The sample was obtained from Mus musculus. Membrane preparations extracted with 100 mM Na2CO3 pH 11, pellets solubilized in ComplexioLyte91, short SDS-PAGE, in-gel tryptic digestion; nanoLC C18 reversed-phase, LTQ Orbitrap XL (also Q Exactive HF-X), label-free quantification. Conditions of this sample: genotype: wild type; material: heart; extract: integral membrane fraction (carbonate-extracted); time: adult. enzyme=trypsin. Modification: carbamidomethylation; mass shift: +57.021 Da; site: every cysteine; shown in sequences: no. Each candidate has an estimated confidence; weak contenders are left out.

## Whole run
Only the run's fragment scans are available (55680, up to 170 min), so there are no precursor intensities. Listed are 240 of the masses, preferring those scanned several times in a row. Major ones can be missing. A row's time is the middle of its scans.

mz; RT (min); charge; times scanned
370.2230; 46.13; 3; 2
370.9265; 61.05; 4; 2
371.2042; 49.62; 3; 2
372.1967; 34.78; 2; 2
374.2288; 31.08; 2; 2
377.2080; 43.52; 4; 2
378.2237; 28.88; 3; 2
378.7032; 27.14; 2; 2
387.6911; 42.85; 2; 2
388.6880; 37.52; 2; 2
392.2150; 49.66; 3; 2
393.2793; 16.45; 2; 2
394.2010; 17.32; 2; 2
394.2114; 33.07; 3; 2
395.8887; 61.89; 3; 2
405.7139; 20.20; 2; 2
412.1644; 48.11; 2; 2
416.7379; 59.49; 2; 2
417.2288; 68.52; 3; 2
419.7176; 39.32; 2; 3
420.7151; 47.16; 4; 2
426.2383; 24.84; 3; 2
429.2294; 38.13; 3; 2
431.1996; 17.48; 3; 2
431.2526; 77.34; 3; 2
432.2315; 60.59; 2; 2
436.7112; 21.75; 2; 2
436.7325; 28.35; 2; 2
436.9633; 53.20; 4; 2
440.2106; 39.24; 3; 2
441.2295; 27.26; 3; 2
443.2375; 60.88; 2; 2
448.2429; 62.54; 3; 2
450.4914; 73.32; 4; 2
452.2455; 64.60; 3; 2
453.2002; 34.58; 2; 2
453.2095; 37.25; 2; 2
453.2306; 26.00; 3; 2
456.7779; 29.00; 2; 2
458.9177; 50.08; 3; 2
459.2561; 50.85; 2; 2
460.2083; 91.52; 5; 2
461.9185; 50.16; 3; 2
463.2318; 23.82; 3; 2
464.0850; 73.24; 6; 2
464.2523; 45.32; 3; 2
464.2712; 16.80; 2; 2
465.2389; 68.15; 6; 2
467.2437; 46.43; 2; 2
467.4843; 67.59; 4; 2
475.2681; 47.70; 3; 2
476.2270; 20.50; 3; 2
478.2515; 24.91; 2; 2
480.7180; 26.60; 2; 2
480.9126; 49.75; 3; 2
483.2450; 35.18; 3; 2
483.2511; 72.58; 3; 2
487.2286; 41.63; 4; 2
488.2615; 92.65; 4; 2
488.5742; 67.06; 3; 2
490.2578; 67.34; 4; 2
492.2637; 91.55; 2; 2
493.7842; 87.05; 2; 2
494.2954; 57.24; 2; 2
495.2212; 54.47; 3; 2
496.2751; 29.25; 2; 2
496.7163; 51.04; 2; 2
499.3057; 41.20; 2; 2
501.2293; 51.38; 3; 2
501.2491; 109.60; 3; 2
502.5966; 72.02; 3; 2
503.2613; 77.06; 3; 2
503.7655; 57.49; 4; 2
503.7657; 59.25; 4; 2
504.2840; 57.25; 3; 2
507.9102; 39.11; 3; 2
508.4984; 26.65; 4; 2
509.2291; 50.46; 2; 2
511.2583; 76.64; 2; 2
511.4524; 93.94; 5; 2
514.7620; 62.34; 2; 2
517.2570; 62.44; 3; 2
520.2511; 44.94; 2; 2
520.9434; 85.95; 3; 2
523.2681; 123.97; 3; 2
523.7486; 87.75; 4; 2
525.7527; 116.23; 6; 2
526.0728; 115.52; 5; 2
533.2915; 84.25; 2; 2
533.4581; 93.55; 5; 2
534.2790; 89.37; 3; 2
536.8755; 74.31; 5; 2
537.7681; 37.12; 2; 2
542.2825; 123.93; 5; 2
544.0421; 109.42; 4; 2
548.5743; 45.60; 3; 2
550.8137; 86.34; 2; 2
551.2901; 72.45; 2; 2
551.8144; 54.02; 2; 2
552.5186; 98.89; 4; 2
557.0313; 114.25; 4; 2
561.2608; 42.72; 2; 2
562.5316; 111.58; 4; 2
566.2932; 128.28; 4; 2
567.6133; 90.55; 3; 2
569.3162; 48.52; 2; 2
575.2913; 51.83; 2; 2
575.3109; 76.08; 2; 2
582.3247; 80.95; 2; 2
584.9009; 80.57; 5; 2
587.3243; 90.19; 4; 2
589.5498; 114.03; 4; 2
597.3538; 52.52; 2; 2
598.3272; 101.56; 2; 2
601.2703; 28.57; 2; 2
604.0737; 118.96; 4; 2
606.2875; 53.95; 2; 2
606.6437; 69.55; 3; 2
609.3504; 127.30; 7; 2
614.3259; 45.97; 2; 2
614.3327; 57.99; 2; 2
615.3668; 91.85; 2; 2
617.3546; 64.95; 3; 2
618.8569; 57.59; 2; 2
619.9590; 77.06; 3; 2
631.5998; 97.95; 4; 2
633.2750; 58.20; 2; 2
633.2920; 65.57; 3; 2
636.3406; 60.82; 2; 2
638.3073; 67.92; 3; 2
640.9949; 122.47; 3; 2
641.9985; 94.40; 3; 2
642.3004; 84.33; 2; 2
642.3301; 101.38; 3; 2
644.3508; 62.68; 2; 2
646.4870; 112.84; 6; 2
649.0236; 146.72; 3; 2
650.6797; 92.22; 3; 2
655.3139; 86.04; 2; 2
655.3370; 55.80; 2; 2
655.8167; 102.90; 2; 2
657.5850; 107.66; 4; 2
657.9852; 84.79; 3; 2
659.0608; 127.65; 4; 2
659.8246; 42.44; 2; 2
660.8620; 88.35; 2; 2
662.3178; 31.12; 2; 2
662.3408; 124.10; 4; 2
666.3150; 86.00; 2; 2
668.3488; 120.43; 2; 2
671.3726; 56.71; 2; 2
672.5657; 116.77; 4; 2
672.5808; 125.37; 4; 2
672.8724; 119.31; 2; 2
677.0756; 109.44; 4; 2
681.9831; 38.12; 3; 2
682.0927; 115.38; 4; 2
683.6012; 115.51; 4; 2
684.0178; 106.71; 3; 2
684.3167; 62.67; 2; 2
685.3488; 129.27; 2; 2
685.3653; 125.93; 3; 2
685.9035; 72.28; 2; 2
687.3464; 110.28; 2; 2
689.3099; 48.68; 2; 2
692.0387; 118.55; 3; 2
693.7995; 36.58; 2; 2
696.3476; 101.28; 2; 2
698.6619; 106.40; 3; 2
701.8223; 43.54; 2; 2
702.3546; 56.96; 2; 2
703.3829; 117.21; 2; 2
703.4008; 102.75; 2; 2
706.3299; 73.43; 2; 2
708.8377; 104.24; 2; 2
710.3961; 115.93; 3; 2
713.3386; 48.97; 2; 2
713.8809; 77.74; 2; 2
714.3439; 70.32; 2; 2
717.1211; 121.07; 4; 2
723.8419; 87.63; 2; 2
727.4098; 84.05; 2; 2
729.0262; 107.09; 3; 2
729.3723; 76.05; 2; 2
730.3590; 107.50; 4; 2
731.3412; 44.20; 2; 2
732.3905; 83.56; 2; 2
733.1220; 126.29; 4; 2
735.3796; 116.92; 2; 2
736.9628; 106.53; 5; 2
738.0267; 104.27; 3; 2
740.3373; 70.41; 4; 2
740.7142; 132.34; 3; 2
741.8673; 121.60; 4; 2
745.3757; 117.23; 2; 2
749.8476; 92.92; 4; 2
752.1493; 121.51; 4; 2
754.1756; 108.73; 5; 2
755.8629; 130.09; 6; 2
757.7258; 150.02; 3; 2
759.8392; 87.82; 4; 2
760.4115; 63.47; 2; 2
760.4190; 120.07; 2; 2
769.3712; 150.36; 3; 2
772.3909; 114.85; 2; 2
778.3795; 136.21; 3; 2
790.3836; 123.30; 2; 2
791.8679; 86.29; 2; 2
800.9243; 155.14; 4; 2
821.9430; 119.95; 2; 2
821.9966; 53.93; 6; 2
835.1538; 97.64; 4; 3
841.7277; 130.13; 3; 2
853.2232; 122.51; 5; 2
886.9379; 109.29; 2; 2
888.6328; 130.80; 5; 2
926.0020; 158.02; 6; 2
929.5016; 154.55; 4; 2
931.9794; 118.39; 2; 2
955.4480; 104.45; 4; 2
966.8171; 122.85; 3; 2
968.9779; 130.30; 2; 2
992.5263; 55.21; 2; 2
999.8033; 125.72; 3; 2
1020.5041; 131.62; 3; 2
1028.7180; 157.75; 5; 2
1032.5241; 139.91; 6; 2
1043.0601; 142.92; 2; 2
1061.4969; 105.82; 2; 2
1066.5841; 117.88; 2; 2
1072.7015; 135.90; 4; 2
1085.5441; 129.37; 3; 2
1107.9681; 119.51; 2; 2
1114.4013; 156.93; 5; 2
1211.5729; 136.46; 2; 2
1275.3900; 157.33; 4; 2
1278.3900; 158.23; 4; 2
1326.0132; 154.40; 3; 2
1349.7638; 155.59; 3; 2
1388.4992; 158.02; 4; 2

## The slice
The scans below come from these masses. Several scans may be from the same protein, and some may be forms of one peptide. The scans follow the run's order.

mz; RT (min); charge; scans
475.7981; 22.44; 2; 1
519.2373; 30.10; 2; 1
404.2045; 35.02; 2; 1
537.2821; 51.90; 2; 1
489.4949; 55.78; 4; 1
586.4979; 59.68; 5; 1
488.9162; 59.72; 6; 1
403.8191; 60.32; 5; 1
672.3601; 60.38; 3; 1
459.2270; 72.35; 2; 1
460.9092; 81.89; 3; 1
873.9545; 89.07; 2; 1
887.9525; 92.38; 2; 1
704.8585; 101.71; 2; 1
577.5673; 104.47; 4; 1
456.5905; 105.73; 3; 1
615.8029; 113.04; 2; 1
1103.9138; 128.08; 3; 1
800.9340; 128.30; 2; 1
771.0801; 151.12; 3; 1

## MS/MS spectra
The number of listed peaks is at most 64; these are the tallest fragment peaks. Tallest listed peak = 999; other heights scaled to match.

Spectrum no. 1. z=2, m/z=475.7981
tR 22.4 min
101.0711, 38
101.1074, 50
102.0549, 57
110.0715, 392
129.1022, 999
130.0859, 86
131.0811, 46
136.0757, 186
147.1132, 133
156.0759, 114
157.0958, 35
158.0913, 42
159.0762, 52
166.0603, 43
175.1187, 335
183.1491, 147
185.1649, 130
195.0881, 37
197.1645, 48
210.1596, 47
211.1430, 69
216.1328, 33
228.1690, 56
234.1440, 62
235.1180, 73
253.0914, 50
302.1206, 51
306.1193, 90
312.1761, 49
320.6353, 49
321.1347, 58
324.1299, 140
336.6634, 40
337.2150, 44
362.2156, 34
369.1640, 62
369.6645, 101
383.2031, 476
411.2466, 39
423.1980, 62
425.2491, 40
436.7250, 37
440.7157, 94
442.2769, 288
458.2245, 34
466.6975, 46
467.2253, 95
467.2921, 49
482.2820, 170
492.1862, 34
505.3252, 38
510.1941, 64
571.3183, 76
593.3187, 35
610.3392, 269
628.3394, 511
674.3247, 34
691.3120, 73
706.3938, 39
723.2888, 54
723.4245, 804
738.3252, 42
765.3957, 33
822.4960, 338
Shortlist:
* KVLQAVHR, probability 99%
From: Reticulon-2 (Rtn2, O70622)
What each peak is:
723.4245	y6
110.0715	immonium H
822.4960	y7
175.1187	y1
610.3392	y5
482.2820	y4
211.1430	b2-17
228.1690	b2
101.1074	a1
312.1761	y2
210.1596	b2-18
158.0913	y1-17
706.3938	y6-17
411.2466	y3
101.0711	immonium Q
593.3187	y5-17
362.2156	y6^2
Further peaks fit a co-eluting peptide: ADHGEPIGR, charge 2, m/z 476.24; its peaks: b3 324.1299, y4 442.2769, b5 510.1941, y5 571.3183, y6 628.3394, y7 765.3957

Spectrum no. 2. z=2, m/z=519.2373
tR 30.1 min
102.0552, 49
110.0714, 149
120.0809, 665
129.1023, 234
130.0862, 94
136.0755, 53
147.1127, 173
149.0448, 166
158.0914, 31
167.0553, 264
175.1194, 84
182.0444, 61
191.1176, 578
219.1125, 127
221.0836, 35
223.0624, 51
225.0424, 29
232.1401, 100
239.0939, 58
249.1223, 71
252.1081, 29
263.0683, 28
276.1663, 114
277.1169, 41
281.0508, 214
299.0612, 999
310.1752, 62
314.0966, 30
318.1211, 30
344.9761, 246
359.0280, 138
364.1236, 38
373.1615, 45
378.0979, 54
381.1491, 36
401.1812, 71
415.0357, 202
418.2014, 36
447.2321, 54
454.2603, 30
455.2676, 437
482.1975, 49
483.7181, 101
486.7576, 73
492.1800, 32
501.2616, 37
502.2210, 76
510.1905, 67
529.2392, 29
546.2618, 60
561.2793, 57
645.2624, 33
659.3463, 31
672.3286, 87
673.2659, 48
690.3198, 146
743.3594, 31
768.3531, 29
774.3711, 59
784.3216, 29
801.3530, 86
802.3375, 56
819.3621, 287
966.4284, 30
Shortlist:
* AFEENHYK, probability 99%
From: Metalloreductase STEAP3 (Steap3, Q8CI59)
What each peak is:
120.0809	immonium F
191.1176	a2
819.3621	y6
129.1023	y1-18
147.1127	y1
110.0714	immonium H
690.3198	y5
219.1125	b2
483.7181	y7^2
130.0862	y1-17
801.3530	y6-18
401.1812	y6-18^2
510.1905	int(EENH)
310.1752	y2
561.2793	y4
802.3375	y6-17
447.2321	y3
136.0755	immonium Y
102.0552	immonium E
381.1491	int(ENH)
966.4284	y7

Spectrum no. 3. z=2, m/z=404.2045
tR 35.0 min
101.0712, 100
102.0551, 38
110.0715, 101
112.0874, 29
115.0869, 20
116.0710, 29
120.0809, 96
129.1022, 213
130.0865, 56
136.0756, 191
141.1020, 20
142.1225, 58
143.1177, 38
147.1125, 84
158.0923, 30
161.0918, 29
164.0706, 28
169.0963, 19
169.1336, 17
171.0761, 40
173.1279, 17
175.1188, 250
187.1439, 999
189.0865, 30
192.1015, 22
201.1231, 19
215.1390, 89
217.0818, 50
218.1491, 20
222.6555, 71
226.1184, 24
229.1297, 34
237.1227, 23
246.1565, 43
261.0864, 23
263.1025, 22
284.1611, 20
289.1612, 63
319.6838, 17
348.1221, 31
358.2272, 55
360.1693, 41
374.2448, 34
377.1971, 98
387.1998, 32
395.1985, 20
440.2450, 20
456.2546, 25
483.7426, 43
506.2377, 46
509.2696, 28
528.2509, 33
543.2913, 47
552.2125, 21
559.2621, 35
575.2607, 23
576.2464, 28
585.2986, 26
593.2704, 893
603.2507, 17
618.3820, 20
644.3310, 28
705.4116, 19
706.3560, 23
Shortlist:
* TISEMAR, probability 99%
From: Metalloreductase STEAP3 (Steap3, Q8CI59)
What each peak is:
187.1439	a2
593.2704	y5
175.1188	y1
377.1971	y3
215.1390	b2
217.0818	int(SE)
506.2377	y4
246.1565	y2
360.1693	y3-17
102.0551	immonium E
229.1297	y2-17
348.1221	int(SEM)
158.0923	y1-17
189.0865	int(SE-28)
112.0874	immonium R-17
576.2464	y5-17
575.2607	y5-18
706.3560	y6
395.1985	precursor-18^2
284.1611	b3-18
201.1231	int(IS)
173.1279	int(IS-28)

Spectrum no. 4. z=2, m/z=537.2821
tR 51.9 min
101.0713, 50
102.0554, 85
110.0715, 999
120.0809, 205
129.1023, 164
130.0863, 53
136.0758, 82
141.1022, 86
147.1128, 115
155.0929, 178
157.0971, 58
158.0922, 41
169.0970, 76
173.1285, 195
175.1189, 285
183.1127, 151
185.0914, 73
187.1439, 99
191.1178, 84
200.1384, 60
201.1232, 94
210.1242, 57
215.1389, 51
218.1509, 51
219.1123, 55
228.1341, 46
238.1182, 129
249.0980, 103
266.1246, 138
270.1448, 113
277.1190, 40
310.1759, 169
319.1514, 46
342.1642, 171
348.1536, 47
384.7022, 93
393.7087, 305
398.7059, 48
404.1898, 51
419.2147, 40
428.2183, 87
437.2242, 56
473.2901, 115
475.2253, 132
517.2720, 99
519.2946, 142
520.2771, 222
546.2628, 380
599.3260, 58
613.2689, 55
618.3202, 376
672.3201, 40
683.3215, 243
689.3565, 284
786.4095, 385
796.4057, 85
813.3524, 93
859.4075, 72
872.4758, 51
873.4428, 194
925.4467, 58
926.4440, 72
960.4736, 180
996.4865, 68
Shortlist:
* LSSPATLNS[+27.9949]R, probability 85%
* none of these, probability 15%
From: Trypsin (P00761, Sus scrofa), a common contaminant
What each peak is:
786.4095	y7
618.3202	y5
393.7087	y7^2
175.1189	y1
689.3565	y6
173.1285	a2
873.4428	y8
960.4736	y9
183.1127	b2-18
270.1448	b3-18
517.2720	y4
201.1232	b2
384.7022	y7-18^2
428.2183	y8-18^2
437.2242	y8^2
404.1898	y3
158.0922	y1-17

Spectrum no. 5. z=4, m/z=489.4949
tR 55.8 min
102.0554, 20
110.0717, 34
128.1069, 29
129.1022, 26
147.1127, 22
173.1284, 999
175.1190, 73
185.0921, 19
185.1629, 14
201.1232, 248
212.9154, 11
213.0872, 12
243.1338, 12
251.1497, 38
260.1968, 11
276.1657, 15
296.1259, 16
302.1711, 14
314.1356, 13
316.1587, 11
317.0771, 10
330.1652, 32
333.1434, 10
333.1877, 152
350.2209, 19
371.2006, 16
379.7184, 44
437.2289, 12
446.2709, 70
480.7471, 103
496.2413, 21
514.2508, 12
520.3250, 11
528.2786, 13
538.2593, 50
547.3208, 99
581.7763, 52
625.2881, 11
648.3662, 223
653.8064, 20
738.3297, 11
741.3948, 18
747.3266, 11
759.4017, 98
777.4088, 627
Shortlist:
* VIHLGEGSSDSDQAIRDR, probability 90%
From: Protein FAM234A (Fam234a, Q8C0Z1)
What each peak is:
480.7471	y8^2
175.1190	y1
581.7763	y10^2
538.2593	y9^2
379.7184	y6^2
110.0717	immonium H
102.0554	immonium E
653.8064	y12^2
350.2209	b3
741.3948	y6-17
371.2006	y6-17^2
185.1629	a2
437.2289	y7^2
520.3250	b5
738.3297	y14-17^2
625.2881	y11^2
Further peaks fit a co-eluting peptide: SIETTLGTR, charge 2, m/z 489.27; its peaks: b2 201.1232, y2 276.1657, b3 330.1652, y3 333.1877, y4 446.2709, y5 547.3208, y6 648.3662, y7 777.4088

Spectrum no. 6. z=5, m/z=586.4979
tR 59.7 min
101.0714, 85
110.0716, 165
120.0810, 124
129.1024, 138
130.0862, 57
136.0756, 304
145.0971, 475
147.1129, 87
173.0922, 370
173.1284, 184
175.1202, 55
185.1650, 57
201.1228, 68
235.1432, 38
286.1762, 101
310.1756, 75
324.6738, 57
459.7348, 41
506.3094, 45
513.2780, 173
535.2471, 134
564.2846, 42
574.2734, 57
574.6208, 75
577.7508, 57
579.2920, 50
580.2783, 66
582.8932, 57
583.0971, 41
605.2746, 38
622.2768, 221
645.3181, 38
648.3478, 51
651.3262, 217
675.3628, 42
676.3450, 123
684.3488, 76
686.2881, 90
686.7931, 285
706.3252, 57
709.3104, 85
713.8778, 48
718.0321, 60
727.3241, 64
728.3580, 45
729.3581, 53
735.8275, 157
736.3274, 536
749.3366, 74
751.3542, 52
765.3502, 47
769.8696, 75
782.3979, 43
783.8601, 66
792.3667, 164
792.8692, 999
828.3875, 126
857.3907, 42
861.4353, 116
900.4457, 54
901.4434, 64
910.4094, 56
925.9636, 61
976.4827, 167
Shortlist:
* VREQYTTVTEGTHIERPENQHIYK, probability 90%
From: Gamma-sarcoglycan (Sgcg, P82348)
What each peak is:
136.0756	immonium Y
651.3262	y16^3
513.2780	b4
976.4827	y16^2
110.0716	immonium H
129.1024	y1-18
120.0810	b2-17^2
676.3450	b5
861.4353	y14^2
147.1129	y1
101.0714	immonium Q
684.3488	y17^3
310.1756	y2
574.6208	y14^3
925.9636	y15^2
718.0321	y18^3
130.0862	y1-17
582.8932	precursor-18^5
648.3478	a5
713.8778	y11^2
782.3979	y12^2
583.0971	precursor-17^5

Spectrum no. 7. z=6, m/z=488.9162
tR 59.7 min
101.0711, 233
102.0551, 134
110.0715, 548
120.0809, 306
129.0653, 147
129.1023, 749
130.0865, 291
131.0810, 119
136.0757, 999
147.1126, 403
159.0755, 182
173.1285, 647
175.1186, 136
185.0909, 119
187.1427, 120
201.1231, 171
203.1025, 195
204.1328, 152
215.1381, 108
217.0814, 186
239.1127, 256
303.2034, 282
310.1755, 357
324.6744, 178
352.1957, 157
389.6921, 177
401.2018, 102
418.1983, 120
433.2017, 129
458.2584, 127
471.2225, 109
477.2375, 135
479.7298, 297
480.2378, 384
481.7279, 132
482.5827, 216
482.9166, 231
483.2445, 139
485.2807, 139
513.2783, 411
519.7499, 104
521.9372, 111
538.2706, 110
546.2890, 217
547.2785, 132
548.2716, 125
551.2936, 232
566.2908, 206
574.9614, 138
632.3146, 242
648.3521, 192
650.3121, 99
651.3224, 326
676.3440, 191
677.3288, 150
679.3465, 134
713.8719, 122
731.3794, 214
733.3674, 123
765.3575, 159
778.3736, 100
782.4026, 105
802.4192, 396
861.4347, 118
The same neutral mass as scan 6, in a different charge state and at about the same time. The peaks in common include scan 6's b4, b5, y1, y2, y11^2, y12^2, y14^2 and y16^3.
Shortlist:
* VREQYTTVTEGTHIERPENQHIYK, probability 90%
From: Gamma-sarcoglycan (Sgcg, P82348)
What each peak is:
136.0757	immonium Y
129.1023	y1-18
110.0715	immonium H
513.2783	b4
147.1126	y1
802.4192	y6
310.1755	y2
651.3224	y16^3
120.0809	b2-17^2
130.0865	y1-17
101.0711	immonium Q
676.3440	b5
485.2807	a4
102.0551	immonium E
713.8719	y11^2
861.4347	y14^2
521.9372	y12^3
782.4026	y12^2
Further peaks fit a co-eluting peptide: THLQAQAASEIAVGHQYK, charge 4, m/z 488.76; its peaks: b2 239.1127, b3 352.1957, b5 551.2936, y5 632.3146, b6 679.3465, y6 731.3794

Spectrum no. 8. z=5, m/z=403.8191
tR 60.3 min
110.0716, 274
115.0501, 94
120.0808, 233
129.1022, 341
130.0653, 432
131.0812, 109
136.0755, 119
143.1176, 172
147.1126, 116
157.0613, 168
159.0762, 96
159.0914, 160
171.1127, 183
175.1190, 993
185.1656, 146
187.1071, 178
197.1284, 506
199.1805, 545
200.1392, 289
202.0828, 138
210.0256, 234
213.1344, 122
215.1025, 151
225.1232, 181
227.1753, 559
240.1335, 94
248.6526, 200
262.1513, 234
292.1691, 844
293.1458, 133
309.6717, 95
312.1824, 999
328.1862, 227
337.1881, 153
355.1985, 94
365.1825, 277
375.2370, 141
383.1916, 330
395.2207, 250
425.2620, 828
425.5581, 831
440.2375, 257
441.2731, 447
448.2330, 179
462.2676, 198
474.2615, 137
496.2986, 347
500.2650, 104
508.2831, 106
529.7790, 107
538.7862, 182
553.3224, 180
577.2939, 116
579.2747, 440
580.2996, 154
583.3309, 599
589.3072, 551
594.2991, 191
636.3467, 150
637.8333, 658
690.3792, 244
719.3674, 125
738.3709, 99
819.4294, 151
Shortlist:
* ILVDVSNPTEKEHLQHR, probability 99%
From: Metalloreductase STEAP3 (Steap3, Q8CI59)
What each peak is:
175.1190	y1
425.5581	y10^3
637.8333	y10^2
227.1753	b2
589.3072	y9^2
199.1805	a2
441.2731	b4
110.0716	immonium H
440.2375	y3
690.3792	y5
328.1862	int(LVD)
538.7862	y8^2
553.3224	y4
187.1071	int(VS)
580.2996	y9-18^2
819.4294	y6
215.1025	int(VD)
202.0828	int(SN)
474.2615	y7^2
529.7790	y8-18^2
738.3709	y12^2

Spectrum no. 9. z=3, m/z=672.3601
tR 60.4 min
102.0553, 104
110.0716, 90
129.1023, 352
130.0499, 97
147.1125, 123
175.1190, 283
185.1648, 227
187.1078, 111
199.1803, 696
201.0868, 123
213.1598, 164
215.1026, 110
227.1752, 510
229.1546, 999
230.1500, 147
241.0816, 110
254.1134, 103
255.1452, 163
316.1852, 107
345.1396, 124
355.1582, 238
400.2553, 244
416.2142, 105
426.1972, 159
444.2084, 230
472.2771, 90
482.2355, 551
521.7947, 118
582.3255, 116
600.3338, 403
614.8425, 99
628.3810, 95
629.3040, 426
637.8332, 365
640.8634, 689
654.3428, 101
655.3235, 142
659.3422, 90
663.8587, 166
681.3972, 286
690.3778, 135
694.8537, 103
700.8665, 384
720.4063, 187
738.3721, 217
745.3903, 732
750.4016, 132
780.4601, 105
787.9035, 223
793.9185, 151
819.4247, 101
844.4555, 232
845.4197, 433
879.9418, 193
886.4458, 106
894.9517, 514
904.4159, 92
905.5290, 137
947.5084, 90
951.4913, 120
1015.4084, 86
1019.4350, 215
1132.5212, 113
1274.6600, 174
Same neutral mass as scan 8, at another charge and at about the same time. The peaks in common include that scan's b2, y1, y5, y6, y10^2 and y12^2.
Shortlist:
* ILVDVSNPTEKEHLQHR, probability 99%
From: Metalloreductase STEAP3 (Steap3, Q8CI59)
What each peak is:
199.1803	a2
894.9517	y15^2
227.1752	b2
845.4197	y14^2
637.8332	y10^2
175.1190	y1
787.9035	y13^2
738.3721	y12^2
1274.6600	y10
690.3778	y5
951.4913	y16^2
886.4458	y15-17^2
102.0553	immonium E
694.8537	y11^2
819.4247	y6
654.3428	b12-18^2
947.5084	y7
110.0716	immonium H

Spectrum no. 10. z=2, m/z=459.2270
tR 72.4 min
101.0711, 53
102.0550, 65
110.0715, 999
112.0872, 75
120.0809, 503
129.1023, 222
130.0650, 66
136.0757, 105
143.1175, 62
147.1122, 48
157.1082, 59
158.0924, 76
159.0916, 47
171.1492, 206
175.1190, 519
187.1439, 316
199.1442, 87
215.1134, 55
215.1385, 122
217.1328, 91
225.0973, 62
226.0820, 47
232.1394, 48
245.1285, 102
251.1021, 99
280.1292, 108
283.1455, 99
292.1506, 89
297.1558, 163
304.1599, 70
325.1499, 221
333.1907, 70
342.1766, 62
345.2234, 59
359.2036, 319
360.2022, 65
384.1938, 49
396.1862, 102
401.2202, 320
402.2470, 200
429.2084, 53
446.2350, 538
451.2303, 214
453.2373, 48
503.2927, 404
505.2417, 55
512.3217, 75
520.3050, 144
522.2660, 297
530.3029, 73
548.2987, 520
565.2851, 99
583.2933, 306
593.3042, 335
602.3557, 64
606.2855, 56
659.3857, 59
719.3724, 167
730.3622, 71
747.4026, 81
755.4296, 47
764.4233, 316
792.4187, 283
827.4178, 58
Shortlist:
* [-17.0265]-QNVAAFER, probability 99%
From: Coenzyme Q-binding protein COQ10 homolog B, mitochondrial (Coq10a, E9Q3H6)
What each peak is:
175.1190	y1
120.0809	immonium F
593.3042	y5
522.2660	y4
325.1499	b3
451.2303	y3
297.1558	y5^2
396.1862	b4
158.0924	y1-17
112.0872	immonium R-17
304.1599	y2
102.0550	immonium E
157.1082	y1-18
505.2417	y4-17
101.0711	immonium Q
226.0820	b2

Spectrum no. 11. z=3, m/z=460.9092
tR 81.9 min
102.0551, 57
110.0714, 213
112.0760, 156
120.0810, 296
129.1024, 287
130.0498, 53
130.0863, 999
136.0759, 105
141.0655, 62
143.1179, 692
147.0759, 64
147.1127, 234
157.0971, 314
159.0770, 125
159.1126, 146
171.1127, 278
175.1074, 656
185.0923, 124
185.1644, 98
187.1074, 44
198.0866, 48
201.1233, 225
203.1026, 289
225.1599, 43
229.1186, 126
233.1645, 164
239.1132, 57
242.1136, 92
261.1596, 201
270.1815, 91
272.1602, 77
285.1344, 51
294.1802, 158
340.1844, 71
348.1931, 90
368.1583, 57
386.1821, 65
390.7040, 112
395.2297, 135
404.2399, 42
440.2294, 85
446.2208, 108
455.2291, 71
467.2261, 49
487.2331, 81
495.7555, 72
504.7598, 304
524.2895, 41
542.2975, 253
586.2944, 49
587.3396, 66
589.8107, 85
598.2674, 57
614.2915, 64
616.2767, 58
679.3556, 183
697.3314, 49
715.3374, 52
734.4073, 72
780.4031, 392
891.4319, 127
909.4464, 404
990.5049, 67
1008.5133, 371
Shortlist:
* TTGIVETHFTFK, probability 99%
From: Guanine nucleotide-binding protein G(i) subunit alpha-2 (Gnai2, P08752) (or a close relative)
What each peak is:
130.0863	y1-17
143.1179	int(GI-28)
175.1074	a2
909.4464	y7
780.4031	y6
1008.5133	y8
504.7598	y8^2
120.0810	immonium F
203.1026	b2
129.1024	y1-18
171.1127	int(GI)
542.2975	y4
147.1127	y1
201.1233	int(VE-28)
110.0714	immonium H
679.3556	y5
294.1802	y2
395.2297	y3
891.4319	y7-18
229.1186	int(VE)
159.0770	int(TG)
185.0923	b2-18
390.7040	y6^2
446.2208	y7-18^2
242.1136	b3-18
270.1815	int(GIV)
589.8107	y10^2
487.2331	int(THFT)
272.1602	int(TGI)
495.7555	y8-18^2
340.1844	y5^2
455.2291	y7^2
990.5049	y8-18
386.1821	int(THF)
141.0655	int(TG-18)
239.1132	int(TH)
368.1583	int(ETH)
102.0551	immonium E
285.1344	int(HF)
467.2261	int(VETH)
524.2895	y4-18

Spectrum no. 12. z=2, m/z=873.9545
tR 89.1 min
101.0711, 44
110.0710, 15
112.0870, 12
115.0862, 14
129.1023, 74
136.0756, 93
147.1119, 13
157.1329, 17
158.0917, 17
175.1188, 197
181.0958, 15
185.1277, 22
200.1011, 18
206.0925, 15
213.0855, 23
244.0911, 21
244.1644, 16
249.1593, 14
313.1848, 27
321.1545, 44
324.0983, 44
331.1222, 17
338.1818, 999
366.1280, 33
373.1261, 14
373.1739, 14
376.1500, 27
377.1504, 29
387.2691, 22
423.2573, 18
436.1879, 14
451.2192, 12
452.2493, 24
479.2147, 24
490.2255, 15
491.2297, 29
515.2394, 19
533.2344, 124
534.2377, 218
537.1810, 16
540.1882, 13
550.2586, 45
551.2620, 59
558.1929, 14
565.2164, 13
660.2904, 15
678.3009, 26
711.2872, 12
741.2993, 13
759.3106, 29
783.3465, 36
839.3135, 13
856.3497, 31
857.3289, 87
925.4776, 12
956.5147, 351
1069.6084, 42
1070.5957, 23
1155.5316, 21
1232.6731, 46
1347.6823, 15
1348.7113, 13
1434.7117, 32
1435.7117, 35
Shortlist:
* IAQSDYIPTQQDVLR, probability 99%
From: Guanine nucleotide-binding protein G(i) subunit alpha-2 (Gnai2, P08752)
What each peak is:
956.5147	y8
175.1188	y1
136.0756	immonium Y
1232.6731	y10
101.0711	immonium Q
1069.6084	y9
1435.7117	y12 13C
366.1280	int(SDY)
1434.7117	y12
313.1848	b3
678.3009	b6
185.1277	b2
387.2691	y3
515.2394	b5
331.1222	int(QSD)
157.1329	a2
158.0917	y1-17
1347.6823	y11
660.2904	b6-18
112.0870	immonium R-17

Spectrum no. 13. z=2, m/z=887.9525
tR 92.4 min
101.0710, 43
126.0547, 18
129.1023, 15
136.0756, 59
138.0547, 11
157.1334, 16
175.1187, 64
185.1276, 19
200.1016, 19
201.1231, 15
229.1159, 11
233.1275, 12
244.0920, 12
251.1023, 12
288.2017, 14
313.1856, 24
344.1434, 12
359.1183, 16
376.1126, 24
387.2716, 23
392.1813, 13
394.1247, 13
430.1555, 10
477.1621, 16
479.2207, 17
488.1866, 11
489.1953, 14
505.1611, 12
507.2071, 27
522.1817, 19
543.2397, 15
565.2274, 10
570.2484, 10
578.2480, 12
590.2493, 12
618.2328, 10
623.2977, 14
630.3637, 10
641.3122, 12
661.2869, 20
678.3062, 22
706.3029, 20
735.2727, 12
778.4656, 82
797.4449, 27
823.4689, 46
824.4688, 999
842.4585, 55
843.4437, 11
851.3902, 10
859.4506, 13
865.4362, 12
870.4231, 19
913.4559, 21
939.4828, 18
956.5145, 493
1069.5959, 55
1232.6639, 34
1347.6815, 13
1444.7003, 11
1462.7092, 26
Against scan 12, this peptide measures about 28.00 Da heavier. Recurring here: scan 12's b2, b3, y1, y3, y8, y9, y10 and y11. Shifted by that mass: that scan's b5 to 543.2397, b6 to 706.3029, y12 to 1462.7092.
Shortlist:
* IAQS[+27.9949]DYIPTQQDVLR, probability 90%
From: Guanine nucleotide-binding protein G(i) subunit alpha-2 (Gnai2, P08752)
What each peak is:
956.5145	y8
175.1187	y1
136.0756	immonium Y
1069.5959	y9
101.0710	immonium Q
1232.6639	y10
507.2071	int(S[+27.9949]DYI)
1462.7092	y12
376.1126	int(S[+27.9949]DY-18)
313.1856	b3
387.2716	y3
678.3062	a6
706.3029	b6
185.1276	b2
522.1817	int(QS[+27.9949]DY)
939.4828	y8-17
157.1334	a2
359.1183	int(QS[+27.9949]D)
543.2397	b5
288.2017	y2
394.1247	int(S[+27.9949]DY)
1347.6815	y11
392.1813	int(DYI)
1444.7003	y12-18
570.2484	int(PTQQD)
430.1555	int(AQS[+27.9949]D)

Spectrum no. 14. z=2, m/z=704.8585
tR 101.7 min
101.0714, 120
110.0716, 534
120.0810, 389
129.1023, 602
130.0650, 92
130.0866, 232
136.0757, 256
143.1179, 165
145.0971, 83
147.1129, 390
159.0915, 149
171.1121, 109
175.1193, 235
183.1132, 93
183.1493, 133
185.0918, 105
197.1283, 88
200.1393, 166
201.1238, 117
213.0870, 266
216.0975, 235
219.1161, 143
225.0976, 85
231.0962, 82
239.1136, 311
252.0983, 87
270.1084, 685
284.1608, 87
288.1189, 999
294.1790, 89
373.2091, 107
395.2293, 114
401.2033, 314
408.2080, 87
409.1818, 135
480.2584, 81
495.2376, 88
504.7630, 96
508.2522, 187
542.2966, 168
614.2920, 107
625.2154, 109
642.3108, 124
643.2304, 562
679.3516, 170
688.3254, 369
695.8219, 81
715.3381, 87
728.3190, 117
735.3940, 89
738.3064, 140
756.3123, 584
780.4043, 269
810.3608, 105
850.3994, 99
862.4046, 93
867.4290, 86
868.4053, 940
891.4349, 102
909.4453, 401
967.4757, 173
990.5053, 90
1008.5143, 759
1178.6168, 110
Relative to scan 11, the neutral mass is about 28.00 Da heavier. Shared peaks include scan 11's y2, y3, y4, y5, y6, y7, y8 and y8^2. Shifted by that mass: that scan's b2 to 231.0962.
Shortlist:
* [+27.9949]-TTGIVETHFTFK, probability 80%
* none of these, probability 20%
From: Guanine nucleotide-binding protein G(i) subunit alpha-2 (Gnai2, P08752) (or a close relative), if the peptide is right
What each peak is:
288.1189	b3
1008.5143	y8
270.1084	b3-18
129.1023	y1-18
110.0716	immonium H
909.4453	y7
147.1129	y1
120.0810	immonium F
401.2033	b4
239.1136	int(TH)
780.4043	y6
213.0870	b2-18
130.0866	y1-17
679.3516	y5
542.2966	y4
143.1179	int(GI-28)
395.2293	y3
1178.6168	y10
171.1121	int(GI)
373.2091	a4
891.4349	y7-18
504.7630	y8^2
990.5053	y8-18
294.1790	y2
231.0962	b2

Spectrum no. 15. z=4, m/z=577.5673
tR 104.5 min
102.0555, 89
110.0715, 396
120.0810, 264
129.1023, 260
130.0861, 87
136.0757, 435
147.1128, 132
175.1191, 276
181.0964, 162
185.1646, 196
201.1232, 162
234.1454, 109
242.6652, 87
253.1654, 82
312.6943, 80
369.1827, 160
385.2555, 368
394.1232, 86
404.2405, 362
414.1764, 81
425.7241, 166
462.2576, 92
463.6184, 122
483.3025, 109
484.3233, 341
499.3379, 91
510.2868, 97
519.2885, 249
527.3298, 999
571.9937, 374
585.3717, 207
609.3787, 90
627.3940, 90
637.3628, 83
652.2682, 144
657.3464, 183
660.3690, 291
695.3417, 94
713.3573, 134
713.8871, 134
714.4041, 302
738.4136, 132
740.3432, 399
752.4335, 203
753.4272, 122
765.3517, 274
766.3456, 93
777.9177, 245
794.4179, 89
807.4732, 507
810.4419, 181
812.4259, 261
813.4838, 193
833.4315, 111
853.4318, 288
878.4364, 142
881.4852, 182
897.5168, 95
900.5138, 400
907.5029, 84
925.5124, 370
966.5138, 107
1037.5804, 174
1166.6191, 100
Shortlist:
* LRVTGPEGALFEHSVETPLVR, probability 99%
From: Gamma-sarcoglycan (Sgcg, P82348)
What each peak is:
527.3298	b5
900.5138	y8
110.0715	immonium H
484.3233	y4
853.4318	b16-17^2
175.1191	y1
120.0810	immonium F
519.2885	y9^2
777.9177	y14^2
585.3717	y5
813.4838	y7
657.3464	y11^2
881.4852	b9
810.4419	b8
1037.5804	y9
201.1232	int(VT)
713.8871	y12^2
753.4272	b7
833.4315	y15-18^2
1166.6191	y10
510.2868	y9-18^2
499.3379	a5
102.0555	immonium E
242.6652	y4^2
253.1654	b2-17
414.1764	int(FEH)
312.6943	b6^2

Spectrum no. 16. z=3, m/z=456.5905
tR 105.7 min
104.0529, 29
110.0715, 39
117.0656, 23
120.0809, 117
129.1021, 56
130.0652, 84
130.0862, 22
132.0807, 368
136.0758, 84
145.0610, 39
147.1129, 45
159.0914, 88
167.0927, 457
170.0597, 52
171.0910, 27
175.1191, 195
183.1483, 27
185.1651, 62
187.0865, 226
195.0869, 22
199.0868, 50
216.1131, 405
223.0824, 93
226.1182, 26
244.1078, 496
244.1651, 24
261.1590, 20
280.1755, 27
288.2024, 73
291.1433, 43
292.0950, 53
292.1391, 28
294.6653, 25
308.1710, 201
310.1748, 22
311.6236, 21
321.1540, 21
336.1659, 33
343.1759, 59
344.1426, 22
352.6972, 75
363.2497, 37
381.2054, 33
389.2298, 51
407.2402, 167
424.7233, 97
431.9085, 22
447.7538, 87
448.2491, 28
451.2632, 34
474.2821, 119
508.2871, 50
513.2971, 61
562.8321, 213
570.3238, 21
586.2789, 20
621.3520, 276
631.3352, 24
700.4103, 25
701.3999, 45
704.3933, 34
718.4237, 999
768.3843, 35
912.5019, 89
Shortlist:
* DKVQDVLFLYK, probability 90%
From: Protein FAM234A (Fam234a, Q8C0Z1)
What each peak is:
562.8321	y9^2
120.0809	immonium F
136.0758	immonium Y
513.2971	y8^2
343.1759	b6^2
129.1021	y1-18
147.1129	y1
226.1182	b2-18
310.1748	y2
130.0862	y1-17
570.3238	y4
586.2789	b5

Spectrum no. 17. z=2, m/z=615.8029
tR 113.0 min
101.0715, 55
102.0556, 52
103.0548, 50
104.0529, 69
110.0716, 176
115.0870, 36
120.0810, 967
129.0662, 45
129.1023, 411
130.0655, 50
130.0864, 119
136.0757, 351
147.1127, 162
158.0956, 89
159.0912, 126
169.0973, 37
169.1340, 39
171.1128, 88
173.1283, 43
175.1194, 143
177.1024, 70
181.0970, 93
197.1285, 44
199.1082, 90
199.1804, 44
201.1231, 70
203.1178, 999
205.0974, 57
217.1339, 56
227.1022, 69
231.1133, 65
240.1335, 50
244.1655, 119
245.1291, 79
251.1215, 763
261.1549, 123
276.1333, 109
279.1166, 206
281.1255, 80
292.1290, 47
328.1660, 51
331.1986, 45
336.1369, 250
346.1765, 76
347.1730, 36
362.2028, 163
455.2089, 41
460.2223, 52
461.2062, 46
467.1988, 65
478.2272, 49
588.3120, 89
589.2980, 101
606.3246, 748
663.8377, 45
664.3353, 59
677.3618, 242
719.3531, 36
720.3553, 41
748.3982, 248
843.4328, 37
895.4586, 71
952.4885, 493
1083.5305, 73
Shortlist:
* FMGFAAPFTNK, probability 99%
From: Coenzyme Q-binding protein COQ10 homolog B, mitochondrial (Coq10a, E9Q3H6)
What each peak is:
120.0810	immonium F
251.1215	a2
606.3246	y5
952.4885	y9
129.1023	y1-18
336.1369	b3
748.3982	y7
677.3618	y6
279.1166	b2
362.2028	y3
147.1127	y1
261.1549	y2
130.0864	y1-17
276.1333	int(GFA)
589.2980	y5-17
588.3120	y5-18
245.1291	int(PF)
346.1765	int(PFT)
1083.5305	y10
895.4586	y8
177.1024	int(GF-28)
104.0529	immonium M
205.0974	int(GF)
217.1339	int(PF-28)
460.2223	int(PFTN)
328.1660	int(PFT-18)
240.1335	int(AAP)
169.0973	int(AP)
347.1730	int(GFAA)

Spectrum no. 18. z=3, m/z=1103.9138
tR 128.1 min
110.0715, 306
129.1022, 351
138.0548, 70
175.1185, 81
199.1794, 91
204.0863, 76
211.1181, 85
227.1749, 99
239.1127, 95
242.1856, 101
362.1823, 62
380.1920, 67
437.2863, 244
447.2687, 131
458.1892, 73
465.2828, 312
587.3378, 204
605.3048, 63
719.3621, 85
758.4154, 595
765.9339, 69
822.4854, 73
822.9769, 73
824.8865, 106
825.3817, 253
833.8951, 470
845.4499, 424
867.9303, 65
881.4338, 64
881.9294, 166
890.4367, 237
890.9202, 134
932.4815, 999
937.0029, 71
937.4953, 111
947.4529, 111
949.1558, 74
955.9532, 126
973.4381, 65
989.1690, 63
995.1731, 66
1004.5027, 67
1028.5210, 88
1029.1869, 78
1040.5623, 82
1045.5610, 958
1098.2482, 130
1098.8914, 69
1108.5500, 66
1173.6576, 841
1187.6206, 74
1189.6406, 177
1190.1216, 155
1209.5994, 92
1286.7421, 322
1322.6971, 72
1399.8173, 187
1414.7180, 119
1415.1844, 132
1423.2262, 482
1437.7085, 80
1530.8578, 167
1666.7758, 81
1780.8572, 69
Shortlist:
* IITHPNFNGNTLDNDIMLIKLSSPATLNSR, probability 99%
From: Trypsin (P00761, Sus scrofa), a common contaminant
What each peak is:
932.4815	y9
1045.5610	y10
1173.6576	y11
758.4154	y7
1423.2262	y26^2
833.8951	b15^2
845.4499	y8
1286.7421	y12
465.2828	b4
110.0715	immonium H
825.3817	b15-17^2
437.2863	a4
890.4367	b16^2
587.3378	y11^2
1399.8173	y13
1189.6406	b21^2
1530.8578	y14
881.9294	b16-17^2
447.2687	b4-18
1098.2482	precursor-17^3
955.9532	b17^2
1414.7180	y26-17^2
947.4529	b17-17^2
937.4953	b8
824.8865	b15-18^2
242.1856	int(IK)
227.1749	b2
239.1127	int(TH)
1209.5994	b11
199.1794	a2
1028.5210	y10-17
719.3621	b13^2
211.1181	int(TH-28)
175.1185	y1
1666.7758	b15
1437.7085	b13
458.1892	int(LDND)
822.4854	y15^2
1322.6971	b12
937.0029	y17^2
765.9339	y14^2
1108.5500	b10
881.4338	b16-18^2
605.3048	b11^2

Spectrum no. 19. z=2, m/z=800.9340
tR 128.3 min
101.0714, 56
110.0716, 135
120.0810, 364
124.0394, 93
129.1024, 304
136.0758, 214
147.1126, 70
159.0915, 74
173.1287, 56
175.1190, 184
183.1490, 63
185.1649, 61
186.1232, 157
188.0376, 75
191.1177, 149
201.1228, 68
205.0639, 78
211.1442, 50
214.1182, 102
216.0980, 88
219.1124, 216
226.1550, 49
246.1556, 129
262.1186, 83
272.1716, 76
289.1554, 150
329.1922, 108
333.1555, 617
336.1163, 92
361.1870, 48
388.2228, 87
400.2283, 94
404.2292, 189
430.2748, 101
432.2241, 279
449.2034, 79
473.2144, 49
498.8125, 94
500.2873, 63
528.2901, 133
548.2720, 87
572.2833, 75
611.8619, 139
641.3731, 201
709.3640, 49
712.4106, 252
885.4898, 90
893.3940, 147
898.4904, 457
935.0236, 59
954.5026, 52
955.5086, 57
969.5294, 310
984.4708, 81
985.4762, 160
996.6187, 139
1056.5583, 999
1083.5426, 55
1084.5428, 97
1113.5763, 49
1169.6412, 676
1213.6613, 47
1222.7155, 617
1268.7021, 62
Shortlist:
* AFNVISAWALQAGPR, probability 99%
From: Metalloreductase STEAP3 (Steap3, Q8CI59)
What each peak is:
1056.5583	y10
1169.6412	y11
333.1555	b3
898.4904	y8
120.0810	immonium F
969.5294	y9
432.2241	b4
712.4106	y7
219.1124	b2
641.3731	y6
404.2292	a4
175.1190	y1
186.1232	int(NV-28)
191.1177	a2
528.2901	y5
329.1922	y3
214.1182	int(NV)
400.2283	y4
262.1186	int(FN)
272.1716	y2
159.0915	immonium W
201.1228	int(IS)
1268.7021	y12
101.0714	immonium Q
173.1287	int(IS-28)
361.1870	int(FNV)

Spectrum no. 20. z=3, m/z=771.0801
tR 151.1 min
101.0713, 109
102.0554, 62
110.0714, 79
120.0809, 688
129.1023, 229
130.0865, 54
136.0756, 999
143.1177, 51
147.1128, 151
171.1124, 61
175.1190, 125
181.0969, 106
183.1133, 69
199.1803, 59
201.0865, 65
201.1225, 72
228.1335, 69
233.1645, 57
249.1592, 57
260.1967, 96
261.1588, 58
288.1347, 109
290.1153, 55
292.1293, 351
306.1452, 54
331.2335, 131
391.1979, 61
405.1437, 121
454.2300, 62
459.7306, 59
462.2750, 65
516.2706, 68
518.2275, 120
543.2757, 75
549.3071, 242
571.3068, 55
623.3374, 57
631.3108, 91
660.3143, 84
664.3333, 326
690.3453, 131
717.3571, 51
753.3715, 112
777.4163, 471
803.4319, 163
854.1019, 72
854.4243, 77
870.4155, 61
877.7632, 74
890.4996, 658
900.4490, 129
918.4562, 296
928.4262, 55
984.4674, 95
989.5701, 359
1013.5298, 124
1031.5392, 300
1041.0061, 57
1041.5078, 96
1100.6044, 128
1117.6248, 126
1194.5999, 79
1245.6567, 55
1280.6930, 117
Shortlist:
* EVKDVAEFLYQVLIDSMALK, probability 99%
From: Signal recognition particle receptor subunit beta (Srprb, P47758)
What each peak is:
136.0756	immonium Y
120.0809	immonium F
890.4996	y8
777.4163	y7
989.5701	y9
292.1293	int(YQ)
664.3333	y6
1031.5392	b9
918.4562	b8
549.3071	y5
129.1023	y1-18
147.1128	y1
331.2335	y3
900.4490	b8-18
1100.6044	y10-17
1117.6248	y10
1013.5298	b9-18
405.1437	int(DSMA)
1280.6930	y11
753.3715	b7-18
101.0713	immonium Q
260.1967	y2
1194.5999	b10
201.1225	a2
228.1335	int(QV)
516.2706	b9^2
462.2750	y4
201.0865	int(AE)
454.2300	b4-18
102.0554	a1
391.1979	int(YQV)
171.1124	int(VA)
459.7306	b8^2
261.1588	int(FL)
233.1645	int(FL-28)
571.3068	b5
290.1153	int(SMA)
130.0865	y1-17
143.1177	int(VA-28)

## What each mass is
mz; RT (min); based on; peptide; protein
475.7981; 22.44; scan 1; KVLQAVHR; Rtn2
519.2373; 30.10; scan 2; AFEENHYK; Steap3
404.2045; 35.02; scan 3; TISEMAR; Steap3
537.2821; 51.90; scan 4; LSSPATLNS[+27.9949]R; Trypsin (P00761) of Sus scrofa, a contaminant
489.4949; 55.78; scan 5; VIHLGEGSSDSDQAIRDR; Fam234a
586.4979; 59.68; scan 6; VREQYTTVTEGTHIERPENQHIYK; Sgcg
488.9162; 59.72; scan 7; VREQYTTVTEGTHIERPENQHIYK; Sgcg
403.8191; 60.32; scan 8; ILVDVSNPTEKEHLQHR; Steap3
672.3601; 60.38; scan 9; ILVDVSNPTEKEHLQHR; Steap3
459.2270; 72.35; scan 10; [-17.0265]-QNVAAFER; Coq10a
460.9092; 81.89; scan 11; TTGIVETHFTFK; Gnai2 (or a close relative)
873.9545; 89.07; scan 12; IAQSDYIPTQQDVLR; Gnai2
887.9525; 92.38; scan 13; IAQS[+27.9949]DYIPTQQDVLR; Gnai2
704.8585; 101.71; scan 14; [+27.9949]-TTGIVETHFTFK (uncertain); Gnai2 (or a close relative), if the peptide is right
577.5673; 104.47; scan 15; LRVTGPEGALFEHSVETPLVR; Sgcg
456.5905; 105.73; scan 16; DKVQDVLFLYK; Fam234a
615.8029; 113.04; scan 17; FMGFAAPFTNK; Coq10a
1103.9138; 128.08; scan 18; IITHPNFNGNTLDNDIMLIKLSSPATLNSR; Trypsin (P00761) of Sus scrofa, a contaminant
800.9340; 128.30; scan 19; AFNVISAWALQAGPR; Steap3
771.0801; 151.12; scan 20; EVKDVAEFLYQVLIDSMALK; Srprb

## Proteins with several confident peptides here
- Scans 2, 3, 8, 9 and 19: 4 peptides of Metalloreductase STEAP3 (Steap3, Q8CI59). These scans cover residues 110-126, 145-159, 177-183 and 418-425 of its 488 residues.
- Scans 4 and 18: 2 peptides of Trypsin (P00761, Sus scrofa), a common contaminant. These scans cover residues 78-107 of its 231 residues.
- Scans 5 and 16: 2 peptides of Protein FAM234A (Fam234a, Q8C0Z1). These scans cover residues 103-113 and 528-545 of its 555 residues.
- Scans 6, 7 and 15: 2 peptides of Gamma-sarcoglycan (Sgcg, P82348). These scans cover residues 2-25 and 165-185 of its 291 residues.
- Scans 10 and 17: 2 peptides of Coenzyme Q-binding protein COQ10 homolog B, mitochondrial (Coq10a, E9Q3H6). These scans cover residues 75-85 and 228-235 of its 259 residues.
- Scans 11, 12 and 13: 2 peptides of Guanine nucleotide-binding protein G(i) subunit alpha-2 (Gnai2, P08752). These scans cover residues 163-177 and 182-193 of its 355 residues. 1 of the peptides could also come from a close relative. Scan 14 may belong here too.